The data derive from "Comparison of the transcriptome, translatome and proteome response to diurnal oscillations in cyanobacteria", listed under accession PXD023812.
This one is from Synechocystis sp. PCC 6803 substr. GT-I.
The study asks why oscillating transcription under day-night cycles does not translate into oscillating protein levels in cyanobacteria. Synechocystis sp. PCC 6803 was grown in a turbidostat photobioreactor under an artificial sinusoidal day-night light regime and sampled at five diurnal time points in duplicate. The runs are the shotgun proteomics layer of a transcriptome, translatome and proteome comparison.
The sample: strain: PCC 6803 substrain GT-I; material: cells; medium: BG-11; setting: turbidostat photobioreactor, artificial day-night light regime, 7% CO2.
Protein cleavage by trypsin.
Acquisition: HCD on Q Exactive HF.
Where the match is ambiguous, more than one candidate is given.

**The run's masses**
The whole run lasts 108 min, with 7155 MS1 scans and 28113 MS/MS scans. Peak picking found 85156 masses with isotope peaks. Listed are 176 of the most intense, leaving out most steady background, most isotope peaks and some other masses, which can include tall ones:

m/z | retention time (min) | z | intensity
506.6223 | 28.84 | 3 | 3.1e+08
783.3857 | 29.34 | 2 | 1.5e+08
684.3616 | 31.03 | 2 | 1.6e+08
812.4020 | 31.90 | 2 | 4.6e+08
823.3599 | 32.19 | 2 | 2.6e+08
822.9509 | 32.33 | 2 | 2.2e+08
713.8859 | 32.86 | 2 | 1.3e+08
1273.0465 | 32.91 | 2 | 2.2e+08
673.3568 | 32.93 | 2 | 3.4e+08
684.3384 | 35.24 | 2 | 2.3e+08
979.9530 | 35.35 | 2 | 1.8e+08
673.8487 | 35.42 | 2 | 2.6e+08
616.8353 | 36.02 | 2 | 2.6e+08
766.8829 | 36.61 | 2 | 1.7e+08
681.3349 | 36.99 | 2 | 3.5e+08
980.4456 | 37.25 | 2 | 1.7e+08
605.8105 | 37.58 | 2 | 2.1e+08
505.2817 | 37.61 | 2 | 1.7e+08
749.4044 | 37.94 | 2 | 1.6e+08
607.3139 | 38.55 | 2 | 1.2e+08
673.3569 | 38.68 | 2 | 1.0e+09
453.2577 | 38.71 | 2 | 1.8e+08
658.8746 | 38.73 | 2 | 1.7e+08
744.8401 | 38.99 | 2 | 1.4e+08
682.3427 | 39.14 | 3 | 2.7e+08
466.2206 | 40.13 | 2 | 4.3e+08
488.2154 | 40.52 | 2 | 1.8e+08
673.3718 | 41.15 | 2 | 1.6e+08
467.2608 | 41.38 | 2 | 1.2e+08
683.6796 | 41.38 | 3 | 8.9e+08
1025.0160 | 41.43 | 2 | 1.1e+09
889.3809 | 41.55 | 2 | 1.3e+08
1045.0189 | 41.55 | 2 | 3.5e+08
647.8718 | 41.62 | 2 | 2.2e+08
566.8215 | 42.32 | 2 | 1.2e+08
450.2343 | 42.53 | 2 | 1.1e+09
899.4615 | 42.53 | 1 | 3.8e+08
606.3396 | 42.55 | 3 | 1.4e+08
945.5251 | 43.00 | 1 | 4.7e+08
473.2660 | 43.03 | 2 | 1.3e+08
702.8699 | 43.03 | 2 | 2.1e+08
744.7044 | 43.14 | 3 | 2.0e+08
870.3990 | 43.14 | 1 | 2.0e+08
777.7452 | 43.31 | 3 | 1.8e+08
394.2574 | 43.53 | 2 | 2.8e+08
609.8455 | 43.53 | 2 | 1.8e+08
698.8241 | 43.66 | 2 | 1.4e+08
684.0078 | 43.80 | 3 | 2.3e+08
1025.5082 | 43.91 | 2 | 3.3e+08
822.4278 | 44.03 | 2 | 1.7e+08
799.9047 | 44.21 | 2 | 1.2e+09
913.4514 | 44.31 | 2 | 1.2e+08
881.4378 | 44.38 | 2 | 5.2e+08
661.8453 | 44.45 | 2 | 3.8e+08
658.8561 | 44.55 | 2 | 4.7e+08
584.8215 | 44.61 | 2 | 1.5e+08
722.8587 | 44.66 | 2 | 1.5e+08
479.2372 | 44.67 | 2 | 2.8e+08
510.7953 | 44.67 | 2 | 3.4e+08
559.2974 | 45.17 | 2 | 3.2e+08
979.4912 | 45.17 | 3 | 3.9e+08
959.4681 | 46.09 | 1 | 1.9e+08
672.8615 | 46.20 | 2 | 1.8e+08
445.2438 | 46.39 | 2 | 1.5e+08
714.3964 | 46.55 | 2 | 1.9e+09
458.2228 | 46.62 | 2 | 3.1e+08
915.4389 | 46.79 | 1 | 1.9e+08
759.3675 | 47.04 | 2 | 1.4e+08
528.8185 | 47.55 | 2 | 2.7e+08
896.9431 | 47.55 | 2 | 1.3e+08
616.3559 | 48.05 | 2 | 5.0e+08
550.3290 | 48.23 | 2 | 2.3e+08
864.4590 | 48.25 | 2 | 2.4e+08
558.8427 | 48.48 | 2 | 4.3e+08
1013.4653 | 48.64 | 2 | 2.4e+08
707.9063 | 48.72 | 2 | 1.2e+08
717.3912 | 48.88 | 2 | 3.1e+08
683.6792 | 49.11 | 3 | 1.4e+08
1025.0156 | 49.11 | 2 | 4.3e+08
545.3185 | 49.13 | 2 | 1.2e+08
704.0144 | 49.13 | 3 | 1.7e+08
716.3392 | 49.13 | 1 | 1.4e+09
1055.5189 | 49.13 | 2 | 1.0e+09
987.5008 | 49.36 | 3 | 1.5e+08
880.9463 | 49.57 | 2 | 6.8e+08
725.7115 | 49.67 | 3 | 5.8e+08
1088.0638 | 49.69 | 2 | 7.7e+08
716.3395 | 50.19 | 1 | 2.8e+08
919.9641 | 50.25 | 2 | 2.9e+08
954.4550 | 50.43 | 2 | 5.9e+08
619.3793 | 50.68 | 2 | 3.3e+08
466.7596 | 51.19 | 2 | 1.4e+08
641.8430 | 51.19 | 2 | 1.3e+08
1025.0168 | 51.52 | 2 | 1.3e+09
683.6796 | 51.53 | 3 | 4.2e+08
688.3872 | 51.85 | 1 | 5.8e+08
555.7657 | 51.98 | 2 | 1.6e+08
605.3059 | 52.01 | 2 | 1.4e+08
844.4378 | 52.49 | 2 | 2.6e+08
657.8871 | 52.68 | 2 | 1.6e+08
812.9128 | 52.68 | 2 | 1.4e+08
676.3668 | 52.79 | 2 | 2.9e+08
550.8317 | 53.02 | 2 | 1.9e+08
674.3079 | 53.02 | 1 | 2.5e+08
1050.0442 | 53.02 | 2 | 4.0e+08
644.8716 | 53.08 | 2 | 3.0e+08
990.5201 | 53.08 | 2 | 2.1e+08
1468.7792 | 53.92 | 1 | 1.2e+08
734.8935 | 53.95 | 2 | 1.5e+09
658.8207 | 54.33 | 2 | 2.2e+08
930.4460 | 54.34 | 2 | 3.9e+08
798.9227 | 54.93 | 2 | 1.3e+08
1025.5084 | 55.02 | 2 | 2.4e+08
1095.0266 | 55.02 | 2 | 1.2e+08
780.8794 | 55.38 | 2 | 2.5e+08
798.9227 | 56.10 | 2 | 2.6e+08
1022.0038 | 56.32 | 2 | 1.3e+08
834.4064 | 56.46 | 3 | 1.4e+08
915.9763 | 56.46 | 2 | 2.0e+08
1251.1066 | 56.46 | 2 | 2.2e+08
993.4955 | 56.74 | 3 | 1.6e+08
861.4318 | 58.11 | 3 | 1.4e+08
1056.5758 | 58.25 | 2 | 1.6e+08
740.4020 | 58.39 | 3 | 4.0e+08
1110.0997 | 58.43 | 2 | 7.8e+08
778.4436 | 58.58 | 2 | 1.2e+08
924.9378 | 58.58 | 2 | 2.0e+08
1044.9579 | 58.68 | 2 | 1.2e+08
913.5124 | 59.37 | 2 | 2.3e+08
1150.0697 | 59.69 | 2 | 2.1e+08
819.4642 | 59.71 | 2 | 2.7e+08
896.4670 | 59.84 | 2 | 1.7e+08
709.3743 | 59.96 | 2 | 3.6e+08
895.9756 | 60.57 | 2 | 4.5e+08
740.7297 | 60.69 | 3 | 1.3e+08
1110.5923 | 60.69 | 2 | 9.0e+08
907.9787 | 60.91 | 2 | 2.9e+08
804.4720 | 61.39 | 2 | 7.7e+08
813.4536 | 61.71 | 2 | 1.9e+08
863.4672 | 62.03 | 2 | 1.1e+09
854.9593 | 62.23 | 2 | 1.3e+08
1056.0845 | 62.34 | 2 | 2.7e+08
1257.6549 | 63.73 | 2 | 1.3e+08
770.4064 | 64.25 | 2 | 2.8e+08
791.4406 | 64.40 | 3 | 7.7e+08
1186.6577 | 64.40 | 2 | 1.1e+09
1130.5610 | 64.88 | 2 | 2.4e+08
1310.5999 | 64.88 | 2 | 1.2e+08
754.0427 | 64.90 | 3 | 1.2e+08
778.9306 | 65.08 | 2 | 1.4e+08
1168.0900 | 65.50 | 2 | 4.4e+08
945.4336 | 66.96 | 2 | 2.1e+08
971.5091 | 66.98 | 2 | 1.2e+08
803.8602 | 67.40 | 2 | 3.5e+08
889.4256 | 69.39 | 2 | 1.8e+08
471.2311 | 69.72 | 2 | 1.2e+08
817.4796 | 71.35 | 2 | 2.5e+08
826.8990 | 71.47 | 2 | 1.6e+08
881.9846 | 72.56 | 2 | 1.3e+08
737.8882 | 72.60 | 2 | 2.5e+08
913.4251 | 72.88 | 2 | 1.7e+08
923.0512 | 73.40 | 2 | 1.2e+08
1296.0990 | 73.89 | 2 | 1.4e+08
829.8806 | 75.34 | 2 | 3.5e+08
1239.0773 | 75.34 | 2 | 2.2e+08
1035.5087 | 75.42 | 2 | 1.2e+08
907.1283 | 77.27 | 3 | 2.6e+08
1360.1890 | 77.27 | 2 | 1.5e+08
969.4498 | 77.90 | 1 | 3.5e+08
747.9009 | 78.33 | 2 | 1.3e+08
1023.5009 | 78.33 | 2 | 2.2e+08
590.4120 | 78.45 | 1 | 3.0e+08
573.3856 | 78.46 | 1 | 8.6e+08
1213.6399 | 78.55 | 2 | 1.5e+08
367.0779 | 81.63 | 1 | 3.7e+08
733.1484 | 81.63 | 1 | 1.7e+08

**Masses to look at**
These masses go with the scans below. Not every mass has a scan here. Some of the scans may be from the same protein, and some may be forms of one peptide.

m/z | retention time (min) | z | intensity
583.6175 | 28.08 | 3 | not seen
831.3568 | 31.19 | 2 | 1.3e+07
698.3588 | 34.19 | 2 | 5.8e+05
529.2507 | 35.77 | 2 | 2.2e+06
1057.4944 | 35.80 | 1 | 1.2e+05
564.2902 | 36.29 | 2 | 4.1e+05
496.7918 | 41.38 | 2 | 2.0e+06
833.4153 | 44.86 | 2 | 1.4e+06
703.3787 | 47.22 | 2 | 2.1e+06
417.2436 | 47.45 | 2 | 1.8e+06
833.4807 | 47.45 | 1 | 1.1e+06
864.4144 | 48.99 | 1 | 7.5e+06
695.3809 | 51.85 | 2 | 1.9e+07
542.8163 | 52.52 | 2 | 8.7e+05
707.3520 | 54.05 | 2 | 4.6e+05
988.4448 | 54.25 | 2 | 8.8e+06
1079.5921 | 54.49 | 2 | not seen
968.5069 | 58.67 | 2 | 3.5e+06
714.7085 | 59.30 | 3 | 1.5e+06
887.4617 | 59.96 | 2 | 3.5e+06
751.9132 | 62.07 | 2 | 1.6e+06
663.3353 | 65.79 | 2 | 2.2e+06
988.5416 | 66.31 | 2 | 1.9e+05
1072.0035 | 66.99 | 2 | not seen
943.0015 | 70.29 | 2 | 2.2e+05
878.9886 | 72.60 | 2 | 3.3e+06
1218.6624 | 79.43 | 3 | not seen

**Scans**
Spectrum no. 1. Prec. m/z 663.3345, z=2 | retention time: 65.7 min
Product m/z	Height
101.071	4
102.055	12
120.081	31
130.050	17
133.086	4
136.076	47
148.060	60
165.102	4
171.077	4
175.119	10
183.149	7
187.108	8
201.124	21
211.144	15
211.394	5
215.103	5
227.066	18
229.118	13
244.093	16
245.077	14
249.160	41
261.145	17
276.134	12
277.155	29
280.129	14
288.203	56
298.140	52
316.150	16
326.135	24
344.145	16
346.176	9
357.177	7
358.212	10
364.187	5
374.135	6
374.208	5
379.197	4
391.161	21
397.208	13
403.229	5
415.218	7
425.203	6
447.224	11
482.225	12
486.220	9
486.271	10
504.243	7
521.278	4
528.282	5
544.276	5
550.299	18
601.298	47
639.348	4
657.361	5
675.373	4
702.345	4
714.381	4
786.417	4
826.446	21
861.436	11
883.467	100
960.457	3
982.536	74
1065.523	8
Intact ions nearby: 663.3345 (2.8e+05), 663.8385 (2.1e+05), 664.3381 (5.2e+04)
Ions assigned: {"y1+": 148.06, "y2+": 261.15, "y7+": 861.44, "b2+": 277.16, "b3+": 364.19, "b6+": 675.37, "b9+": 1065.52, "y1-H2O+": 130.05, "y4-H2O+": 486.22, "b3-H2O+": 346.18, "b4-H2O+": 447.22, "b5-H2O+": 544.28, "b6-H2O+": 657.36, "a2+": 249.16, "int. QDL": 357.18, "int. PLF": 358.21, "int. FQD": 391.16, "int. PLFQ": 486.27, "int. LFQD": 504.24, "int. PLFQD": 601.30, "int. PLFQDL": 714.38, "Q immonium": 101.07, "E immonium": 102.06, "F immonium": 120.08, "Y immonium": 136.08}
Peptide call: YLSTPLFQDLE
Confidence: very high
Source protein: Cysteine synthase (cysK, P73410)

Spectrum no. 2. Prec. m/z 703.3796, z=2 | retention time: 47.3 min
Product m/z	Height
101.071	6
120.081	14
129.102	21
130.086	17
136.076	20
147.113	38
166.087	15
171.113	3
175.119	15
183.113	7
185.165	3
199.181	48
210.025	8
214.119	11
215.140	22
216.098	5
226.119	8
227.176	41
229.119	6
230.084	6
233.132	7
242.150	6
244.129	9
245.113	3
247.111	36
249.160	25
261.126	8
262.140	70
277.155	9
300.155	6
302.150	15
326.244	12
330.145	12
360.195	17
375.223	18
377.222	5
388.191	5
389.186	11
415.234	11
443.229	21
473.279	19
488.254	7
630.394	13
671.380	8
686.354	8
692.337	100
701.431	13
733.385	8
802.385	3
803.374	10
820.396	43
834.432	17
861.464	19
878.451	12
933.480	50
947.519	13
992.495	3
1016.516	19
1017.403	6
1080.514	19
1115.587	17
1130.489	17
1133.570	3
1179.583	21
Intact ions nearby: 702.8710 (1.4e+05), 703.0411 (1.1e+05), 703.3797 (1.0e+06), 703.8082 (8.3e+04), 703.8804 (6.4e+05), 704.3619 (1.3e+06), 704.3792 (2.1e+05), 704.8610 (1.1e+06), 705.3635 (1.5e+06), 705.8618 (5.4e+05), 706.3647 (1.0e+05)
Ions assigned: {"y1+": 175.12, "y6+": 692.34, "y7+": 820.40, "y8+": 933.48, "y9+": 1080.51, "y10+": 1179.58, "b2+": 227.18, "b3+": 326.24, "b4+": 473.28, "y7-H2O+": 802.39, "y7-NH3+": 803.37, "y9-CH4SO+": 1016.52, "y10-CH4SO+": 1115.59, "a2+": 199.18, "p-CH4SO++": 671.38, "int. IVM(ox)": 360.20, "int. M(ox)IQ": 389.19, "int. VM(ox)IQ": 488.25, "Q immonium": 101.07, "F immonium": 120.08}
Peptide call: LIVM(ox)IQPSFGER
Confidence: very high
Source protein: Cysteine synthase (cysK, P73410)

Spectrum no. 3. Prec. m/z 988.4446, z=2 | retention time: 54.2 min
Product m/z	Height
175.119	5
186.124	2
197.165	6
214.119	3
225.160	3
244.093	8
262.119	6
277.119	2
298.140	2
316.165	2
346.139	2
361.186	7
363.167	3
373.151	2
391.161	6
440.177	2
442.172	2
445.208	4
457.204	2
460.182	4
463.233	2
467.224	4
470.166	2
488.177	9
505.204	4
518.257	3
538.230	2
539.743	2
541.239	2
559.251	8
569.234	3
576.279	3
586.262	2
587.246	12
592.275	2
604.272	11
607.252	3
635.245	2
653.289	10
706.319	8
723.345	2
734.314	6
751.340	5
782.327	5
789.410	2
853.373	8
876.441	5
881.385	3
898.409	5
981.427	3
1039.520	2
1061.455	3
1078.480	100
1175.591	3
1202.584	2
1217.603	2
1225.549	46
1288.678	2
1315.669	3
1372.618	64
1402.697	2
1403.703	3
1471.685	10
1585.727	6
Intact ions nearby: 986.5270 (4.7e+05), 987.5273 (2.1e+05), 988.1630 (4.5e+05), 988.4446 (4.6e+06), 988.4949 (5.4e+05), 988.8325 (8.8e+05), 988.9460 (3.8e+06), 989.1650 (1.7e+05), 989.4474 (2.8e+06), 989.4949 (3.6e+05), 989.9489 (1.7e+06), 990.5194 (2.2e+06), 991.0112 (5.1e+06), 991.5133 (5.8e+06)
Ions assigned: {"y1+": 175.12, "y3+": 467.22, "y5+": 653.29, "y6+": 782.33, "y7+": 853.37, "y8+": 981.43, "y9+": 1078.48, "y9++": 539.74, "y10+": 1225.55, "y11+": 1372.62, "y12+": 1471.69, "y13+": 1585.73, "b3+": 244.09, "b4+": 391.16, "b5+": 505.20, "b6+": 604.27, "b7+": 751.34, "b8+": 898.41, "y9-NH3+": 1061.46, "b4-H2O+": 373.15, "b5-NH3+": 488.18, "b6-H2O+": 586.26, "b6-NH3+": 587.25, "b7-NH3+": 734.31, "b8-NH3+": 881.39, "a4+": 363.17, "a6+": 576.28, "a7+": 723.35, "int. NV-CO": 186.12, "int. NV": 214.12, "int. FN": 262.12, "int. EF": 277.12, "int. FNV": 361.19}
Peptide call: GGEFNVFFPQAEGEYER
Confidence: very high
Source protein: Slr0695 protein (slr0695, P72967)

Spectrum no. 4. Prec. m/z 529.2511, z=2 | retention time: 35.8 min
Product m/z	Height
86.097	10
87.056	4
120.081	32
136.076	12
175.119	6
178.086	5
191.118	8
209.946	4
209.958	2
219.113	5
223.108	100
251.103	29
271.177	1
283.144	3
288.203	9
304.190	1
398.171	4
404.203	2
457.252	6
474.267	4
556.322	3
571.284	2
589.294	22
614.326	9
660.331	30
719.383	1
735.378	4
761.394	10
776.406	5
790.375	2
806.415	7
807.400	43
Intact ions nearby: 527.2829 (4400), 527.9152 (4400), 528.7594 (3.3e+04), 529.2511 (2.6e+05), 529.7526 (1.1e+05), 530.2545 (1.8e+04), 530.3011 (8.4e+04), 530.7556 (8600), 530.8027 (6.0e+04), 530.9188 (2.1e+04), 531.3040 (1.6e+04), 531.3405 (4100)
Ions assigned: {"y1+": 175.12, "y2+": 288.20, "y4+": 474.27, "y6+": 660.33, "b3+": 398.17, "y2-NH3+": 271.18, "L/I immonium": 86.10, "Y immonium": 136.08}
Peptide call: YAYEGADIR
Confidence: very high
Source protein: Slr5078 protein (slr5078, Q6ZEQ2)

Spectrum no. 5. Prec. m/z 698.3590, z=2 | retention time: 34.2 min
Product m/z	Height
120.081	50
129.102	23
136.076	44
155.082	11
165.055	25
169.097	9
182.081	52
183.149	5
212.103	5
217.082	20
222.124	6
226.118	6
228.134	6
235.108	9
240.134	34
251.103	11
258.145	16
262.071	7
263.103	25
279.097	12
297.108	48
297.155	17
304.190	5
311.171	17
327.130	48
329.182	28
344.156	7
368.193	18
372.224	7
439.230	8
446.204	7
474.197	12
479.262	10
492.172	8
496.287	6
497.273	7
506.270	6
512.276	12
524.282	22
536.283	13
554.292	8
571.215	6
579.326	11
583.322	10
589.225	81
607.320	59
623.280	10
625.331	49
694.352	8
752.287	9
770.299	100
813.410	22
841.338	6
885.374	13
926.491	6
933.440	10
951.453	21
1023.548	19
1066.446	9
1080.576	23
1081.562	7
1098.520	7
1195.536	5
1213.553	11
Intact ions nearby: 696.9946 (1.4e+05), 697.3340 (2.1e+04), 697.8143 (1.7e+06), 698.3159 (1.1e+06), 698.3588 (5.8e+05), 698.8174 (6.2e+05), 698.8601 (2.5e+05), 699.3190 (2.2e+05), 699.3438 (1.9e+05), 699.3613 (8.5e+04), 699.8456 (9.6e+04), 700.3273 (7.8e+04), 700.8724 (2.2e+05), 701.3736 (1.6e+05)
Ions assigned: {"y3+": 372.22, "y5+": 583.32, "y8+": 926.49, "y9+": 1023.55, "y9++": 512.28, "y10+": 1080.58, "b2+": 217.08, "b8+": 813.41, "y1-H2O+": 129.10, "y2-NH3+": 258.15, "y6-H2O+": 694.35}
Peptide call: TDVGPITT(fo)PNPQK
Confidence: very low
Not ruled out: TDVGPIT(fo)TPNPQK [very low]
Localization is not certain.
Source protein: Slr0483 protein (slr0483, Q55176), if the peptide is right

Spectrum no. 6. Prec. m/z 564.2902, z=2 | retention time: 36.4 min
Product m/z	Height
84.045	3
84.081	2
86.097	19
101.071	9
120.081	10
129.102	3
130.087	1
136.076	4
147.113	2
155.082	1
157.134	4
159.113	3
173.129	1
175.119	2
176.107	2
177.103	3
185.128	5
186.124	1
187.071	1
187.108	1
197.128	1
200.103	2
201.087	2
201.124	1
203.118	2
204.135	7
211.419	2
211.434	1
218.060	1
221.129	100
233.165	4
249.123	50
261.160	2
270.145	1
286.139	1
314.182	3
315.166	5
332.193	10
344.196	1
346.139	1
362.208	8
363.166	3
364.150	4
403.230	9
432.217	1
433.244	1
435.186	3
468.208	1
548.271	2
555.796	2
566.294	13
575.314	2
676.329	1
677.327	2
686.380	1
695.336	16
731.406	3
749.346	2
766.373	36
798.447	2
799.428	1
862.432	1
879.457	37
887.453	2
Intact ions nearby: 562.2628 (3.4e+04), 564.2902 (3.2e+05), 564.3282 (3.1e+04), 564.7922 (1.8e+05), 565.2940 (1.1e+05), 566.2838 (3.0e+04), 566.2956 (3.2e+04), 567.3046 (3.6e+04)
Ions assigned: {"y1+": 147.11, "y2+": 204.14, "y3+": 332.19, "y4+": 403.23, "y5+": 566.29, "y6+": 695.34, "y7+": 766.37, "y8+": 879.46, "b2+": 249.12, "b3+": 362.21, "b4+": 433.24, "y1-H2O+": 129.10, "y1-NH3+": 130.09, "y2-H2O+": 186.12, "y2-NH3+": 187.11, "y3-H2O+": 314.18, "y3-NH3+": 315.17, "y6-H2O+": 677.33, "y7-NH3+": 749.35, "y8-NH3+": 862.43, "b3-H2O+": 344.20, "a2+": 221.13, "int. LA-CO": 157.13, "int. LA": 185.13, "int. AQ": 200.10, "int. AE": 201.09, "int. FL-CO": 233.17, "int. FL": 261.16, "int. AEY-H2O": 346.14, "int. YAQ": 363.17, "int. AEY": 364.15, "int. AEYA": 435.19, "E-H2O immonium": 84.05, "K-NH3 immonium": 84.08, "L/I immonium": 86.10, "Q immonium": 101.07, "F immonium": 120.08, "Y immonium": 136.08}
Peptide call: TFLAEYAQGK
Confidence: very high
Source protein: Serine/threonine-protein kinase B (spkB, P74297)

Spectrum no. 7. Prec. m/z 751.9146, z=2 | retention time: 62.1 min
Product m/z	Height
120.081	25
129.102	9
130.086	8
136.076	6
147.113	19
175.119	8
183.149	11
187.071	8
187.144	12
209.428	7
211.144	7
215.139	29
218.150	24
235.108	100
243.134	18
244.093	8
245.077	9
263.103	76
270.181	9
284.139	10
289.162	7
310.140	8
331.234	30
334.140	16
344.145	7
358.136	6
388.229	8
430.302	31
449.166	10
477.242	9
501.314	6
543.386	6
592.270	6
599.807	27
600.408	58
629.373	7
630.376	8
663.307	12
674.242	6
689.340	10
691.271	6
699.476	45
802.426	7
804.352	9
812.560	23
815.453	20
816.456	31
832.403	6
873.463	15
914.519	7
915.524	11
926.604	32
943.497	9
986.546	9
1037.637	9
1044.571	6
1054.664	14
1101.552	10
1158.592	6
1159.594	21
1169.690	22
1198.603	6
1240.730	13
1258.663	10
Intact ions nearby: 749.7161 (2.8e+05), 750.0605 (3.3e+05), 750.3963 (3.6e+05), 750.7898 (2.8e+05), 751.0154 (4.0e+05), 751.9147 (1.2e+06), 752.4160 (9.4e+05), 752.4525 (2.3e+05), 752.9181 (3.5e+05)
Ions assigned: {"y1+": 147.11, "y2+": 218.15, "y3+": 331.23, "y4+": 430.30, "y5+": 543.39, "y6+": 600.41, "y7+": 699.48, "y8+": 812.56, "y9+": 926.60, "y10+": 1054.66, "y11+": 1169.69, "y12+": 1240.73, "b2+": 263.10, "b3+": 334.14, "b4+": 449.17, "b6+": 691.27, "b7+": 804.35, "y1-H2O+": 129.10, "y1-NH3+": 130.09, "y10-NH3+": 1037.64, "b6-NH3+": 674.24, "a2+": 235.11, "int. AD": 187.07, "int. DQ": 244.09, "int. LVG": 270.18, "int. DQN": 358.14, "F immonium": 120.08}
Peptide call: DFADQNLVGIVLAK
Confidence: very high
Source protein: Serine/threonine-protein kinase B (spkB, P74297)
Further peaks fit a co-eluting peptide: ELVDEVWQIVNR/2 at m/z 750.40, with y1+ 175.12, b2+ 243.13, y2+ 289.16, y3+ 388.23, y4+ 501.31, y5+ 629.37, y6+ 815.45, y7+ 914.52, y9+ 1158.59

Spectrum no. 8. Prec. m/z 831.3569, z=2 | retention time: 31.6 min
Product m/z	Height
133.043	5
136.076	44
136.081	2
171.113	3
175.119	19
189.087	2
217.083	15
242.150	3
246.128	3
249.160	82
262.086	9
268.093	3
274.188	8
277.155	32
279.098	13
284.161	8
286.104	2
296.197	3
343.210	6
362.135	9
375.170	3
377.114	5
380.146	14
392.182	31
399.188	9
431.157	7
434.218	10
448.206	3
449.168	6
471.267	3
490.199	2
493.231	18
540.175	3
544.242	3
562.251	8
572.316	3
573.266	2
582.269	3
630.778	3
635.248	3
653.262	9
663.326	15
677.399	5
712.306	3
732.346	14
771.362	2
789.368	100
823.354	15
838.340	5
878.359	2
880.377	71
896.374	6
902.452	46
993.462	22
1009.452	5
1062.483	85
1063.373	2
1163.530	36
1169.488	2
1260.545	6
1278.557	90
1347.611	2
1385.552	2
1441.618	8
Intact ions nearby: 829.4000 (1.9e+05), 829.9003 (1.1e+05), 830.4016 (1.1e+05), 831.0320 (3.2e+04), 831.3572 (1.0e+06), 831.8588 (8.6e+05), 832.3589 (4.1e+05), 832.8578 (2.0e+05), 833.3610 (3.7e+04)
Ions assigned: no assignments
Peptide call: no peptide assigned

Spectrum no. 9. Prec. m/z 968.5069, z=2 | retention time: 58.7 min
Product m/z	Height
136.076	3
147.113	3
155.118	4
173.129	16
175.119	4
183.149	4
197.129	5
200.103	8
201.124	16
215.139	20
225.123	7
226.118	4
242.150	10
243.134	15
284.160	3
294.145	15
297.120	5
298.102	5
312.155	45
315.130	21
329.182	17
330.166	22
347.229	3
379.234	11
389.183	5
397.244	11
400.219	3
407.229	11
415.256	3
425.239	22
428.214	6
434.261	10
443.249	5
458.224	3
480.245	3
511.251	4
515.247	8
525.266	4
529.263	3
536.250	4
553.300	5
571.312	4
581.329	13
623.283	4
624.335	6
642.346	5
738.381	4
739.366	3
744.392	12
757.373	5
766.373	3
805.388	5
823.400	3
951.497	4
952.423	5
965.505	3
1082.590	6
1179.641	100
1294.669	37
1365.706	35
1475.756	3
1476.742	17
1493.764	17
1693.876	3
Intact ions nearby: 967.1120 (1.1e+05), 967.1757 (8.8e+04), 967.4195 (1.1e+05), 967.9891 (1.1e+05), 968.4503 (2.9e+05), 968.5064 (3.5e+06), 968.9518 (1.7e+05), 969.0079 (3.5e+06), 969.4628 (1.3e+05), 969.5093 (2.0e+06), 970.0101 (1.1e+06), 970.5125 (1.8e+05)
Ions assigned: {"y1+": 147.11, "y3+": 347.23, "y4+": 434.26, "y5+": 581.33, "y6+": 744.39, "y9+": 1082.59, "y10+": 1179.64, "y11+": 1294.67, "y12+": 1365.71, "y13+": 1493.76, "y15+": 1693.88, "b2+": 243.13, "b3+": 330.17, "b4+": 443.25, "b5+": 571.31, "b6+": 642.35, "b7+": 757.37, "y8-H2O+": 951.50, "y13-H2O+": 1475.76, "y13-NH3+": 1476.74, "y13-H2O++": 738.38, "b2-H2O+": 225.12, "b3-H2O+": 312.16, "b4-H2O+": 425.24, "b5-H2O+": 553.30, "b6-H2O+": 624.34, "b7-H2O+": 739.37, "a2+": 215.14, "a4+": 415.26, "int. IS-CO": 173.13, "int. QA": 200.10, "int. IS": 201.12, "int. PQ": 226.12, "int. IQ": 242.15, "int. QAD": 315.13, "int. SIQ": 329.18, "int. PQY": 389.18, "int. SIQA": 400.22, "int. IQAD": 428.21, "int. PQYF": 536.25, "int. PQYFS": 623.28, "Y immonium": 136.08}
Peptide call: EISIQADPIPQYFSSLK
Confidence: very high
Source protein: Slr0806 protein (slr0806, P74033)

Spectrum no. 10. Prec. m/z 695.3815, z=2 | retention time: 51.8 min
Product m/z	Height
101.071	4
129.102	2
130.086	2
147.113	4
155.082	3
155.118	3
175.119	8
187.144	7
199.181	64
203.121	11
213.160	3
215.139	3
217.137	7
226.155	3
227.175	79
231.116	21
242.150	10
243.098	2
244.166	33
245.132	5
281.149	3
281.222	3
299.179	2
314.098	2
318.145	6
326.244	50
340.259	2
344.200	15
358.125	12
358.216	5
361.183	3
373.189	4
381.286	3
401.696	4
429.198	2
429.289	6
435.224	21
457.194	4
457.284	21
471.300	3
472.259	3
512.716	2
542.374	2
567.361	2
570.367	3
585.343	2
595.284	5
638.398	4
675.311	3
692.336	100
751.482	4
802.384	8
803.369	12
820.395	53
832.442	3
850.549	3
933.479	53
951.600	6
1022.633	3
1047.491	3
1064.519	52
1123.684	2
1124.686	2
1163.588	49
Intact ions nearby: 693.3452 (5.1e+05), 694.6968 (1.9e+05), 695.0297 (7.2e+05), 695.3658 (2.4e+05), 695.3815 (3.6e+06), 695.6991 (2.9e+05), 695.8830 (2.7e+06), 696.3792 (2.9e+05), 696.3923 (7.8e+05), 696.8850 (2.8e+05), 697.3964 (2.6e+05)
Compared with scan 2, this peptide measures about 16.00 Da lighter. Recurring here: scan 2's b2+, b3+, y1+, y6+, y7+ and y8+. Shifted by that mass: that scan's b4+ to 457.28, y9+ to 1064.52, y10+ to 1163.59.
Ions assigned: {"y1+": 175.12, "y3+": 361.18, "y5+": 595.28, "y6+": 692.34, "y7+": 820.40, "y8+": 933.48, "y9+": 1064.52, "y10+": 1163.59, "b2+": 227.18, "b3+": 326.24, "b4+": 457.28, "b5+": 570.37, "y6-NH3+": 675.31, "y7-H2O+": 802.38, "y7-NH3+": 803.37, "y7-H2O++": 401.70, "y9-NH3+": 1047.49, "a2+": 199.18, "a4+": 429.29, "a5+": 542.37, "int. VM-CO": 203.12, "int. IV": 213.16, "int. MI-CO": 217.14, "int. VM": 231.12, "int. IQ": 242.15, "int. MI": 245.13, "int. IVM": 344.20, "int. MIQ": 373.19, "int. VMIQ": 472.26, "Q immonium": 101.07}
Peptide call: LIVMIQPSFGER
Confidence: very high
Source protein: Cysteine synthase (cysK, P73410)

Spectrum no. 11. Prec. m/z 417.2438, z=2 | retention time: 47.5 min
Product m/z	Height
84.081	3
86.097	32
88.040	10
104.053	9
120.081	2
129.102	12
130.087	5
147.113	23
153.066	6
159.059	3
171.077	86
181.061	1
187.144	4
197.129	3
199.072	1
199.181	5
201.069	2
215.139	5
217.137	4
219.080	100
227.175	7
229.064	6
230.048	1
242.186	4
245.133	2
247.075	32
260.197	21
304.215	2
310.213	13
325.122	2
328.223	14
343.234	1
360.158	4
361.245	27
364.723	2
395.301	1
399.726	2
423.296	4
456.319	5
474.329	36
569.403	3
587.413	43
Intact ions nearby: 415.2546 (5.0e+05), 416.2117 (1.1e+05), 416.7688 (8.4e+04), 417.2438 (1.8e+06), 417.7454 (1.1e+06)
Ions assigned: {"y1+": 147.11, "y2+": 260.20, "y3+": 361.25, "y4+": 474.33, "y5+": 587.41, "b2+": 247.08, "b3+": 360.16, "y1-H2O+": 129.10, "y1-NH3+": 130.09, "y2-H2O+": 242.19, "y3-H2O+": 343.23, "y4-H2O+": 456.32, "y5-H2O+": 569.40, "b2-H2O+": 229.06, "a1+": 88.04, "a2+": 219.08, "int. LT-CO": 187.14, "int. LT-H2O": 197.13, "int. LL-CO": 199.18, "int. LT": 215.14, "int. ML-CO": 217.14, "int. LL": 227.18, "int. ML": 245.13, "int. LLT-H2O": 310.21, "int. LLT": 328.22, "K-NH3 immonium": 84.08, "L/I immonium": 86.10, "M immonium": 104.05}
Peptide call: DMLLTLK
Confidence: very high
Source protein: Slr0013 protein (slr0013, Q55671)

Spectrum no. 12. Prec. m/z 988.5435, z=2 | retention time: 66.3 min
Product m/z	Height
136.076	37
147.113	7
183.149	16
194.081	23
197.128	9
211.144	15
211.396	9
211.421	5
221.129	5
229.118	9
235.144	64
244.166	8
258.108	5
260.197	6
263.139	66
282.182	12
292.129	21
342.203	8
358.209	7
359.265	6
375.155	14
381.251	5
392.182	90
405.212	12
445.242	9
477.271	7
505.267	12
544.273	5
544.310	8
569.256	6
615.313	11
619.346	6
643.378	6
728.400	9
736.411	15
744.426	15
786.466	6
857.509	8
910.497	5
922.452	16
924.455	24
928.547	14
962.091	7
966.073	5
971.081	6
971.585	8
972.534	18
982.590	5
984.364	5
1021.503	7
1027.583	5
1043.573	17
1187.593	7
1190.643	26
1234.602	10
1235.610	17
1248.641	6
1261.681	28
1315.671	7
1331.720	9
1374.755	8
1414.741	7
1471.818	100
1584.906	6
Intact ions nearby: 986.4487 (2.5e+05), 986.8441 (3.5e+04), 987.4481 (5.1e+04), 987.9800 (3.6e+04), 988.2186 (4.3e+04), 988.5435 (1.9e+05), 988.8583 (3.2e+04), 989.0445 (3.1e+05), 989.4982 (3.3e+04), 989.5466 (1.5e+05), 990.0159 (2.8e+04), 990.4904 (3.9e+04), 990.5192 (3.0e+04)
Ions assigned: {"y1+": 147.11, "y2+": 244.17, "y3+": 358.21, "y4+": 445.24, "y5+": 544.31, "y6+": 643.38, "y7+": 744.43, "y8+": 857.51, "y9+": 928.55, "y10+": 1043.57, "y11+": 1190.64, "y12+": 1261.68, "y13+": 1374.76, "y14+": 1471.82, "y14++": 736.41, "y15+": 1584.91, "b2+": 263.14, "b3+": 392.18, "b4+": 505.27, "a2+": 235.14, "a4+": 477.27, "int. LP-CO": 183.15, "int. LP": 211.14, "int. VE": 229.12, "int. PIA": 282.18, "int. VEL": 342.20, "int. PIAFD": 544.27, "int. PIAFDA": 615.31, "Y immonium": 136.08}
Peptide call: YVELPIAFDAITVVSNPK
Confidence: very high
Source protein: Protein SphX (sphX, Q55200)

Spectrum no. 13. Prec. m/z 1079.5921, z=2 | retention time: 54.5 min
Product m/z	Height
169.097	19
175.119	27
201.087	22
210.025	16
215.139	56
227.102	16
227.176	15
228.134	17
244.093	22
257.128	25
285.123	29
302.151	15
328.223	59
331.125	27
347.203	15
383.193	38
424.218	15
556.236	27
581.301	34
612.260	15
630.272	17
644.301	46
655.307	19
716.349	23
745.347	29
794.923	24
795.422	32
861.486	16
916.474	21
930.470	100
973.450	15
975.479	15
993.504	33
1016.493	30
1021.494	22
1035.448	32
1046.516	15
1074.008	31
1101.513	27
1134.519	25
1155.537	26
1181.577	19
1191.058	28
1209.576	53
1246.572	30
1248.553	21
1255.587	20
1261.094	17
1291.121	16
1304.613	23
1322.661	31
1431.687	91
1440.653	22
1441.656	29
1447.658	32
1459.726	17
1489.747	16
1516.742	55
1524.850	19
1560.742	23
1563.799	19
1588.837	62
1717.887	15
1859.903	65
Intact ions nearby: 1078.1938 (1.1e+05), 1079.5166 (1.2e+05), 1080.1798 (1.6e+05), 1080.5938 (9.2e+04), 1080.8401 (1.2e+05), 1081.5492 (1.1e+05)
Ions assigned: {"y9+": 861.49, "y17+": 1588.84, "y17++": 794.92, "y18+": 1717.89, "b2+": 215.14, "b3+": 328.22, "y17++ iso1": 795.42}
Peptide call: TLLIEPTSGNTGIALAM(ox)VAAAK
Confidence: low
Source protein: Cysteine synthase (cysK, P73410), if the peptide is right

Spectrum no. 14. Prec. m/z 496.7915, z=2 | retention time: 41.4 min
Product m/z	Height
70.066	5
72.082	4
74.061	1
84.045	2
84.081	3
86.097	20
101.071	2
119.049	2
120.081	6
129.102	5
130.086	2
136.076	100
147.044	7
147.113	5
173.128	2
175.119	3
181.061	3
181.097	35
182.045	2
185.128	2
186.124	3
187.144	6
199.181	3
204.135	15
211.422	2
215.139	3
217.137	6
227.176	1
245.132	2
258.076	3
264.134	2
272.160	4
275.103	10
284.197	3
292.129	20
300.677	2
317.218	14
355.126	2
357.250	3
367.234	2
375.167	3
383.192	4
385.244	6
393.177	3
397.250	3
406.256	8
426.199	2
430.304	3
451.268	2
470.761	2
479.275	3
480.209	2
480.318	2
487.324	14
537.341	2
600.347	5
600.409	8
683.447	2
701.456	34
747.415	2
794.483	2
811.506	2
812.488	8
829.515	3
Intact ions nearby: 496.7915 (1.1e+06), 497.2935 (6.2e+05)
Ions assigned: {"y1+": 147.11, "y2+": 204.14, "y3+": 317.22, "y4+": 430.30, "y5+": 487.32, "y6+": 600.41, "y7+": 701.46, "y8+": 829.52, "b2+": 292.13, "b3+": 393.18, "y1-H2O+": 129.10, "y1-NH3+": 130.09, "y2-H2O+": 186.12, "y7-H2O+": 683.45, "y8-H2O+": 811.51, "y8-NH3+": 812.49, "y8-H2O++": 406.26, "b2-NH3+": 275.10, "b3-H2O+": 375.17, "a2+": 264.13, "int. TL-CO": 187.14, "int. LL-CO": 199.18, "int. TL": 215.14, "int. LL": 227.18, "int. TLG": 272.16, "int. LGL": 284.20, "int. TLGL": 385.24, "T immonium": 74.06, "Q-NH3 immonium": 84.05, "K-NH3 immonium": 84.08, "L/I immonium": 86.10, "Q immonium": 101.07, "Y immonium": 136.08}
Peptide call: YQTLGLLGK
Confidence: very high
Source protein: Serine/threonine-protein kinase B (spkB, P74297)

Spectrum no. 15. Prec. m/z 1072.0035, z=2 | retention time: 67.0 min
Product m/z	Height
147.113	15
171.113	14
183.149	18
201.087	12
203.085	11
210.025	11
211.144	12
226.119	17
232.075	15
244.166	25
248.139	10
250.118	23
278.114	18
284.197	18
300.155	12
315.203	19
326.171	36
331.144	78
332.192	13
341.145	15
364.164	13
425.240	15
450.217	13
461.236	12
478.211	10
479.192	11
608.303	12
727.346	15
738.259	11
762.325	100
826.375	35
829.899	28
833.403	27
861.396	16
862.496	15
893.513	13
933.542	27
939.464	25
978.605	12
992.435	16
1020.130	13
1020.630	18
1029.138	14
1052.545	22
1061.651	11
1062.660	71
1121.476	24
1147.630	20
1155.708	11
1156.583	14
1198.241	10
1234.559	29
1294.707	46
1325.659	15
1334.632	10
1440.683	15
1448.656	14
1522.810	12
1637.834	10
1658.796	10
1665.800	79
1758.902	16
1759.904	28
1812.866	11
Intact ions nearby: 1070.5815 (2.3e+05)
Ions assigned: {"y1+": 147.11, "y3+": 332.19, "y4+": 461.24, "y5+": 608.30, "y7+": 826.38, "y8+": 939.46, "y9+": 1052.55, "y11+": 1325.66, "y12+": 1440.68, "y14+": 1665.80, "y14++": 833.40, "y15+": 1812.87, "b2+": 203.09, "b3+": 331.14, "b4+": 478.21, "a4+": 450.22, "int. PQD": 341.15, "int. PQDC(cam)LL": 727.35}
Peptide call: MAQFPQDC(cam)LLLSMFEQGK
Confidence: very high
Source protein: gluconokinase (slr0207, Q55779)

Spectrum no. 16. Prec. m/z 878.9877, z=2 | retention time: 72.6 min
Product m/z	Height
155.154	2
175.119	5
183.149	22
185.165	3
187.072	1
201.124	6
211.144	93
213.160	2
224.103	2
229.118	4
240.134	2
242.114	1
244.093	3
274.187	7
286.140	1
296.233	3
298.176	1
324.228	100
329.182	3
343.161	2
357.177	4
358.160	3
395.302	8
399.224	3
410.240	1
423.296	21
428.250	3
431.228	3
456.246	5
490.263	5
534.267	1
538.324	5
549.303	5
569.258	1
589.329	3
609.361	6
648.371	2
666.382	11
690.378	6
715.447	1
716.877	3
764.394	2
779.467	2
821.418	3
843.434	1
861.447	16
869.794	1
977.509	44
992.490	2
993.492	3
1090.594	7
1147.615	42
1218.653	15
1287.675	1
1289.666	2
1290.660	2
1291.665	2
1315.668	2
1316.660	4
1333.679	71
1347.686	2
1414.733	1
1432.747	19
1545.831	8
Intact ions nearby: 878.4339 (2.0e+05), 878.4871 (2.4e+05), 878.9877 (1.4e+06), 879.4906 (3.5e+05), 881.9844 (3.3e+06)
Ions assigned: no assignments
Peptide call: unknown
Several fragments fit a peptide of similar m/z: DLEATGLGFVGMGVSGGEEGALLGPSLMPGGTPAAYK/4 at m/z 877.44, with b2+ 229.12, b3+ 358.16, y5+ 549.30, y8+ 764.39, y9+ 861.45, y10+ 992.49

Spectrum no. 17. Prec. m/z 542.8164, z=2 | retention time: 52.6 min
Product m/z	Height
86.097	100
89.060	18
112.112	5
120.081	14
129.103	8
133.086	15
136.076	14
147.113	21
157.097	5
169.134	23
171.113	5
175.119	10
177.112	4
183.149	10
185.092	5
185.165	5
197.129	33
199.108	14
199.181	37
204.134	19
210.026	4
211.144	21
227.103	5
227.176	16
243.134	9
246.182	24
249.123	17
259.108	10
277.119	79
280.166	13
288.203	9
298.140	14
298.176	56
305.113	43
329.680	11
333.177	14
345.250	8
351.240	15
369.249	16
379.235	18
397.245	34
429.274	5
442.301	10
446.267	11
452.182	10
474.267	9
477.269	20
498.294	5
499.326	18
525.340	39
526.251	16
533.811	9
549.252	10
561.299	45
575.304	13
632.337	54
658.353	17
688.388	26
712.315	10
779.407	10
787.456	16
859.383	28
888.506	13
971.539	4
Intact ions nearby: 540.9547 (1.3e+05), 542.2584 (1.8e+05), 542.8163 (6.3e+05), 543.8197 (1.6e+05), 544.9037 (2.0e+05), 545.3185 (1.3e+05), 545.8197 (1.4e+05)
Ions assigned: {"y1+": 147.11, "y2+": 204.13, "y3+": 333.18, "y5+": 575.30, "y6+": 688.39, "y7+": 787.46, "y8+": 888.51, "b2+": 197.13, "b3+": 298.18, "b4+": 397.25, "y1-H2O+": 129.10, "b3-H2O+": 280.17, "b4-H2O+": 379.24, "a1+": 112.11, "a2+": 169.13, "a4+": 369.25, "p-H2O++": 533.81, "L/I immonium": 86.10}
Peptide call: (+26)-IGTVLELEGK
Confidence: moderate
Source protein: Slr0013 protein (slr0013, Q55671), if the peptide is right

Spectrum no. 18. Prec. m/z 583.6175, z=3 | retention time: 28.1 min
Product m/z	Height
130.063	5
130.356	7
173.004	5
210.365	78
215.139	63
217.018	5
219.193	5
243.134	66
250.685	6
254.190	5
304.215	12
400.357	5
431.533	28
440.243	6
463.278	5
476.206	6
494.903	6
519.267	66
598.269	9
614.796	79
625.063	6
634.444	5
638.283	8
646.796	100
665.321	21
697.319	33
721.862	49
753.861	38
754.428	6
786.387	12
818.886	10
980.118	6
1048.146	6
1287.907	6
Ions assigned: {"y11++": 598.27, "y12++": 646.80, "y13++": 697.32, "y14++": 753.86, "b2+": 243.13, "y12-CH4SO++": 614.80, "y12-NH3++": 638.28, "y13-CH4SO++": 665.32, "y14-CH4SO++": 721.86, "a2+": 215.14}
Peptide call: LELTPGSEGM(ox)GGC(cam)IRR
Confidence: high
Source protein: Cysteine synthase (cysK, P73410)

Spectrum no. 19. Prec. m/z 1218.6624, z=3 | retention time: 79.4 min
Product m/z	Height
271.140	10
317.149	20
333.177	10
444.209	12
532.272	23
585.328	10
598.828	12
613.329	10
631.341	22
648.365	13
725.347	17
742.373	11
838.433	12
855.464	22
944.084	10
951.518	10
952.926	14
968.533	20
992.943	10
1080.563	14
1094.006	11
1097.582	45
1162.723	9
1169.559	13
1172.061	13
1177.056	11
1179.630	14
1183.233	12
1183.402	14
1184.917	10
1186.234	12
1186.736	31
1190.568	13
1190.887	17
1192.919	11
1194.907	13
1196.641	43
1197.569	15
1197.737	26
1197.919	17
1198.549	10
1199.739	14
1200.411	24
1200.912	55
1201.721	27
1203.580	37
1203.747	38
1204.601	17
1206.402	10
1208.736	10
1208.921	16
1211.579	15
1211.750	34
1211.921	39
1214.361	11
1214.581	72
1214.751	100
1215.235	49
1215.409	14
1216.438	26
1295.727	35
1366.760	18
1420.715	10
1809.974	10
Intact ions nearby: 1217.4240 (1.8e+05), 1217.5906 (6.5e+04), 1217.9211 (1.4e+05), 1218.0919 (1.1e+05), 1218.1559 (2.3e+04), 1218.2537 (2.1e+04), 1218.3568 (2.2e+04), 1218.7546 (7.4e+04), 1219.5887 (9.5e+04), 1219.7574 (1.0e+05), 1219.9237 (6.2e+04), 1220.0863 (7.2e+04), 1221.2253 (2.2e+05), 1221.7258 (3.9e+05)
Ions assigned: no assignments
Peptide call: unknown

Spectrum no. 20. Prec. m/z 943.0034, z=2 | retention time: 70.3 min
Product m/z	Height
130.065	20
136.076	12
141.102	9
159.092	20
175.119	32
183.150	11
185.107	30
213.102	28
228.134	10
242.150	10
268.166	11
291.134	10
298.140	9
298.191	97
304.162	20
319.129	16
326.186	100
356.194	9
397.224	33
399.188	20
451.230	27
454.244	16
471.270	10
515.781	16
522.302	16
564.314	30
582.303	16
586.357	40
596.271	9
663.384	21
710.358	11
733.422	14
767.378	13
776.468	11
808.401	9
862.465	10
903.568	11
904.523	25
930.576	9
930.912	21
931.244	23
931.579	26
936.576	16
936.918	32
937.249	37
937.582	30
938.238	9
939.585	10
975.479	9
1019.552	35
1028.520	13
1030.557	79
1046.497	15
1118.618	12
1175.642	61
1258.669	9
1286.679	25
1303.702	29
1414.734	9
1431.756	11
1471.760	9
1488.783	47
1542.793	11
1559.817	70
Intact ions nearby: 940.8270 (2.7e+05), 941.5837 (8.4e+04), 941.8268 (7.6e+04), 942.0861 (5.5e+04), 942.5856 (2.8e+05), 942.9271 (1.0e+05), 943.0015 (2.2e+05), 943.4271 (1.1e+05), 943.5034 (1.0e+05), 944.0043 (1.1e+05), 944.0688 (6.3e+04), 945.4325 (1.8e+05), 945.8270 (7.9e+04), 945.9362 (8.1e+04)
Ions assigned: no assignments
Peptide call: not identified

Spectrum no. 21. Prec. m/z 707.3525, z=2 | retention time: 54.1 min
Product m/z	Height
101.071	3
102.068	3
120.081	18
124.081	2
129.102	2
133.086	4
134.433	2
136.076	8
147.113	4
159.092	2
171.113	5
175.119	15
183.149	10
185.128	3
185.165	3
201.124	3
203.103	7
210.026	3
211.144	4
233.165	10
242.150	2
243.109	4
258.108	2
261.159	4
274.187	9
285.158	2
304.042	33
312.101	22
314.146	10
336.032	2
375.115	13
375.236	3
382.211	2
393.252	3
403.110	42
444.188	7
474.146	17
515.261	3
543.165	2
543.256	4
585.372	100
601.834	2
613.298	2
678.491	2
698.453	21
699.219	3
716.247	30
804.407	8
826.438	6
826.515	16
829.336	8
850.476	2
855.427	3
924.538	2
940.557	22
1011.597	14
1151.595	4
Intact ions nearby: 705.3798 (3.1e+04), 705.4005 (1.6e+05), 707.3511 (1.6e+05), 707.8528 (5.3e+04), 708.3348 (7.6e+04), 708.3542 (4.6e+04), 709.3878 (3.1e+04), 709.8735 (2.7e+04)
Ions assigned: {"y1+": 175.12, "y2+": 274.19, "y3+": 375.24, "y5+": 585.37, "y6+": 698.45, "y7+": 826.52, "y8+": 940.56, "y9+": 1011.60, "b2+": 304.04, "b3+": 403.11, "b4+": 474.15, "b6+": 716.25, "b7+": 829.34, "b6-NH3+": 699.22, "a3+": 375.12, "int. VA": 171.11, "int. IP-CO": 183.15, "int. TV": 201.12, "int. IP": 211.14, "int. QI": 242.15, "int. NQ": 243.11, "int. VAN": 285.16, "int. ANQ": 314.15, "Q immonium": 101.07}
Peptide call: C(pyrocam)C(cam)VANQIPLTVR
Confidence: high
Source protein: Slr0806 protein (slr0806, P74033)

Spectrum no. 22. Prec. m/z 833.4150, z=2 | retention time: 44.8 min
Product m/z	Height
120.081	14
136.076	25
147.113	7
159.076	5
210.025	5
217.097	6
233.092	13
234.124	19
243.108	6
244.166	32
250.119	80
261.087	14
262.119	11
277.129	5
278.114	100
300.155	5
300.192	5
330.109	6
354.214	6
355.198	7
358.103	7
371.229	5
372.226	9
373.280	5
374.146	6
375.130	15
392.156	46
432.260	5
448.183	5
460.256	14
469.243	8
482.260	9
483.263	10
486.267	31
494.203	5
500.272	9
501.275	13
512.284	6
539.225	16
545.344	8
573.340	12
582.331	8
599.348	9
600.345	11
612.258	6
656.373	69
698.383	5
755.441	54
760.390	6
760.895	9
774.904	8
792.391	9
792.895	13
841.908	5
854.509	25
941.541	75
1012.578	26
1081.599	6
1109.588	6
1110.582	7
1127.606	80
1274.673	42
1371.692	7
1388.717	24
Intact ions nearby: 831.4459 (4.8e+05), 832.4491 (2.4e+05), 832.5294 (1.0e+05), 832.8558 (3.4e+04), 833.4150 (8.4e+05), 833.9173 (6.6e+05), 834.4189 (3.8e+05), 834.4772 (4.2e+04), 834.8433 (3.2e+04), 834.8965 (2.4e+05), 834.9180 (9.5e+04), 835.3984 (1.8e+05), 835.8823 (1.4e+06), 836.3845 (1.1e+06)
Ions assigned: {"y1+": 147.11, "y2+": 244.17, "y3+": 372.23, "y4+": 486.27, "y5+": 599.35, "y6+": 656.37, "y7+": 755.44, "y8+": 854.51, "y9+": 941.54, "y10+": 1012.58, "y11+": 1127.61, "y12+": 1274.67, "y13+": 1388.72, "b2+": 278.11, "b3+": 392.16, "b4+": 539.23, "y3-H2O+": 354.21, "y3-NH3+": 355.20, "y4-NH3+": 469.24, "y11-H2O+": 1109.59, "y11-NH3+": 1110.58, "y13-NH3+": 1371.69, "b2-NH3+": 261.09, "b3-H2O+": 374.15, "b3-NH3+": 375.13, "a2+": 250.12, "int. AS": 159.08, "int. NF-CO": 234.12, "int. NQ": 243.11, "int. NF": 262.12, "int. NFN(deam)A": 448.18, "F immonium": 120.08, "Y immonium": 136.08}
Peptide call: NYNFN(deam)ASVVGINQPK
Confidence: very high
Source protein: Slr0013 protein (slr0013, Q55671)

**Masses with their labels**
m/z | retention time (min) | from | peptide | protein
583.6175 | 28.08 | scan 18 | LELTPGSEGM(ox)GGC(cam)IRR | cysK
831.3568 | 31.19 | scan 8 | no label | -
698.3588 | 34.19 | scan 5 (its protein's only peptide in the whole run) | TDVGPITT(fo)PNPQK (only a guess) | Slr0483 protein (Q55176), if the peptide is right (rests on one peptide)
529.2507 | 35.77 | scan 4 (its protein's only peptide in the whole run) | YAYEGADIR | Slr5078 protein (Q6ZEQ2) (rests on one peptide)
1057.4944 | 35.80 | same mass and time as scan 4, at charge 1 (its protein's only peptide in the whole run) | YAYEGADIR | Slr5078 protein (Q6ZEQ2) (rests on one peptide)
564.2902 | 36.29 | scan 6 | TFLAEYAQGK | spkB
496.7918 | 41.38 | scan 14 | YQTLGLLGK | spkB
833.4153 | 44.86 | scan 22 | NYNFN(deam)ASVVGINQPK | Slr0013 protein (Q55671)
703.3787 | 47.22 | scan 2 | LIVM(ox)IQPSFGER | cysK
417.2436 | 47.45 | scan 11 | DMLLTLK | Slr0013 protein (Q55671)
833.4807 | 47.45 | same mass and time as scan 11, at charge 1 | DMLLTLK | Slr0013 protein (Q55671)
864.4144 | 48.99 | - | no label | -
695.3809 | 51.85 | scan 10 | LIVMIQPSFGER | cysK
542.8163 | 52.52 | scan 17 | (+26)-IGTVLELEGK (uncertain) | Slr0013 protein (Q55671), if the peptide is right
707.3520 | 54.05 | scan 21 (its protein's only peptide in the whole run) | C(pyrocam)C(cam)VANQIPLTVR | Slr0806 protein (P74033) (rests on one peptide)
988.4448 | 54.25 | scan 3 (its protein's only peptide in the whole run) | GGEFNVFFPQAEGEYER | Slr0695 protein (P72967) (rests on one peptide)
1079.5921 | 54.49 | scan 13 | TLLIEPTSGNTGIALAM(ox)VAAAK (uncertain) | cysK, if the peptide is right
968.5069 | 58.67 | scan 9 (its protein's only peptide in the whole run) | EISIQADPIPQYFSSLK | Slr0806 protein (P74033) (rests on one peptide)
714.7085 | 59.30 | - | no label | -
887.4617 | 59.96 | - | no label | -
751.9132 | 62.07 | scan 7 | DFADQNLVGIVLAK | spkB
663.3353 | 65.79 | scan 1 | YLSTPLFQDLE | cysK
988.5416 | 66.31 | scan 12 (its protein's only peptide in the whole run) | YVELPIAFDAITVVSNPK | sphX (rests on one peptide)
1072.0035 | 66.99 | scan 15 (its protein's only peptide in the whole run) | MAQFPQDC(cam)LLLSMFEQGK | gluconokinase (Q55779) (rests on one peptide)
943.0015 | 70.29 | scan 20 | no label | -
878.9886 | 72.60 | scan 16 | no label | -
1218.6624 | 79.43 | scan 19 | no label | -

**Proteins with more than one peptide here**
- Scans 1, 2, 10 and 18: 3 peptides of Cysteine synthase (cysK, P73410). These scans cover residues 116-131 and 290-312 of its 312 residues. Scan 13 may belong here too.
- Scans 6, 7 and 14: 3 peptides of Serine/threonine-protein kinase B (spkB, P74297). These scans cover residues 34-42, 439-448 and 450-463 of its 574 residues.
- Scans 9 and 21: 2 peptides of Slr0806 protein (slr0806, P74033). These scans cover residues 65-76 and 248-264 of its 439 residues.
- Scans 11 and 22: 2 peptides of Slr0013 protein (slr0013, Q55671). These scans cover residues 126-132 and 161-175 of its 175 residues. Scan 17 may belong here too.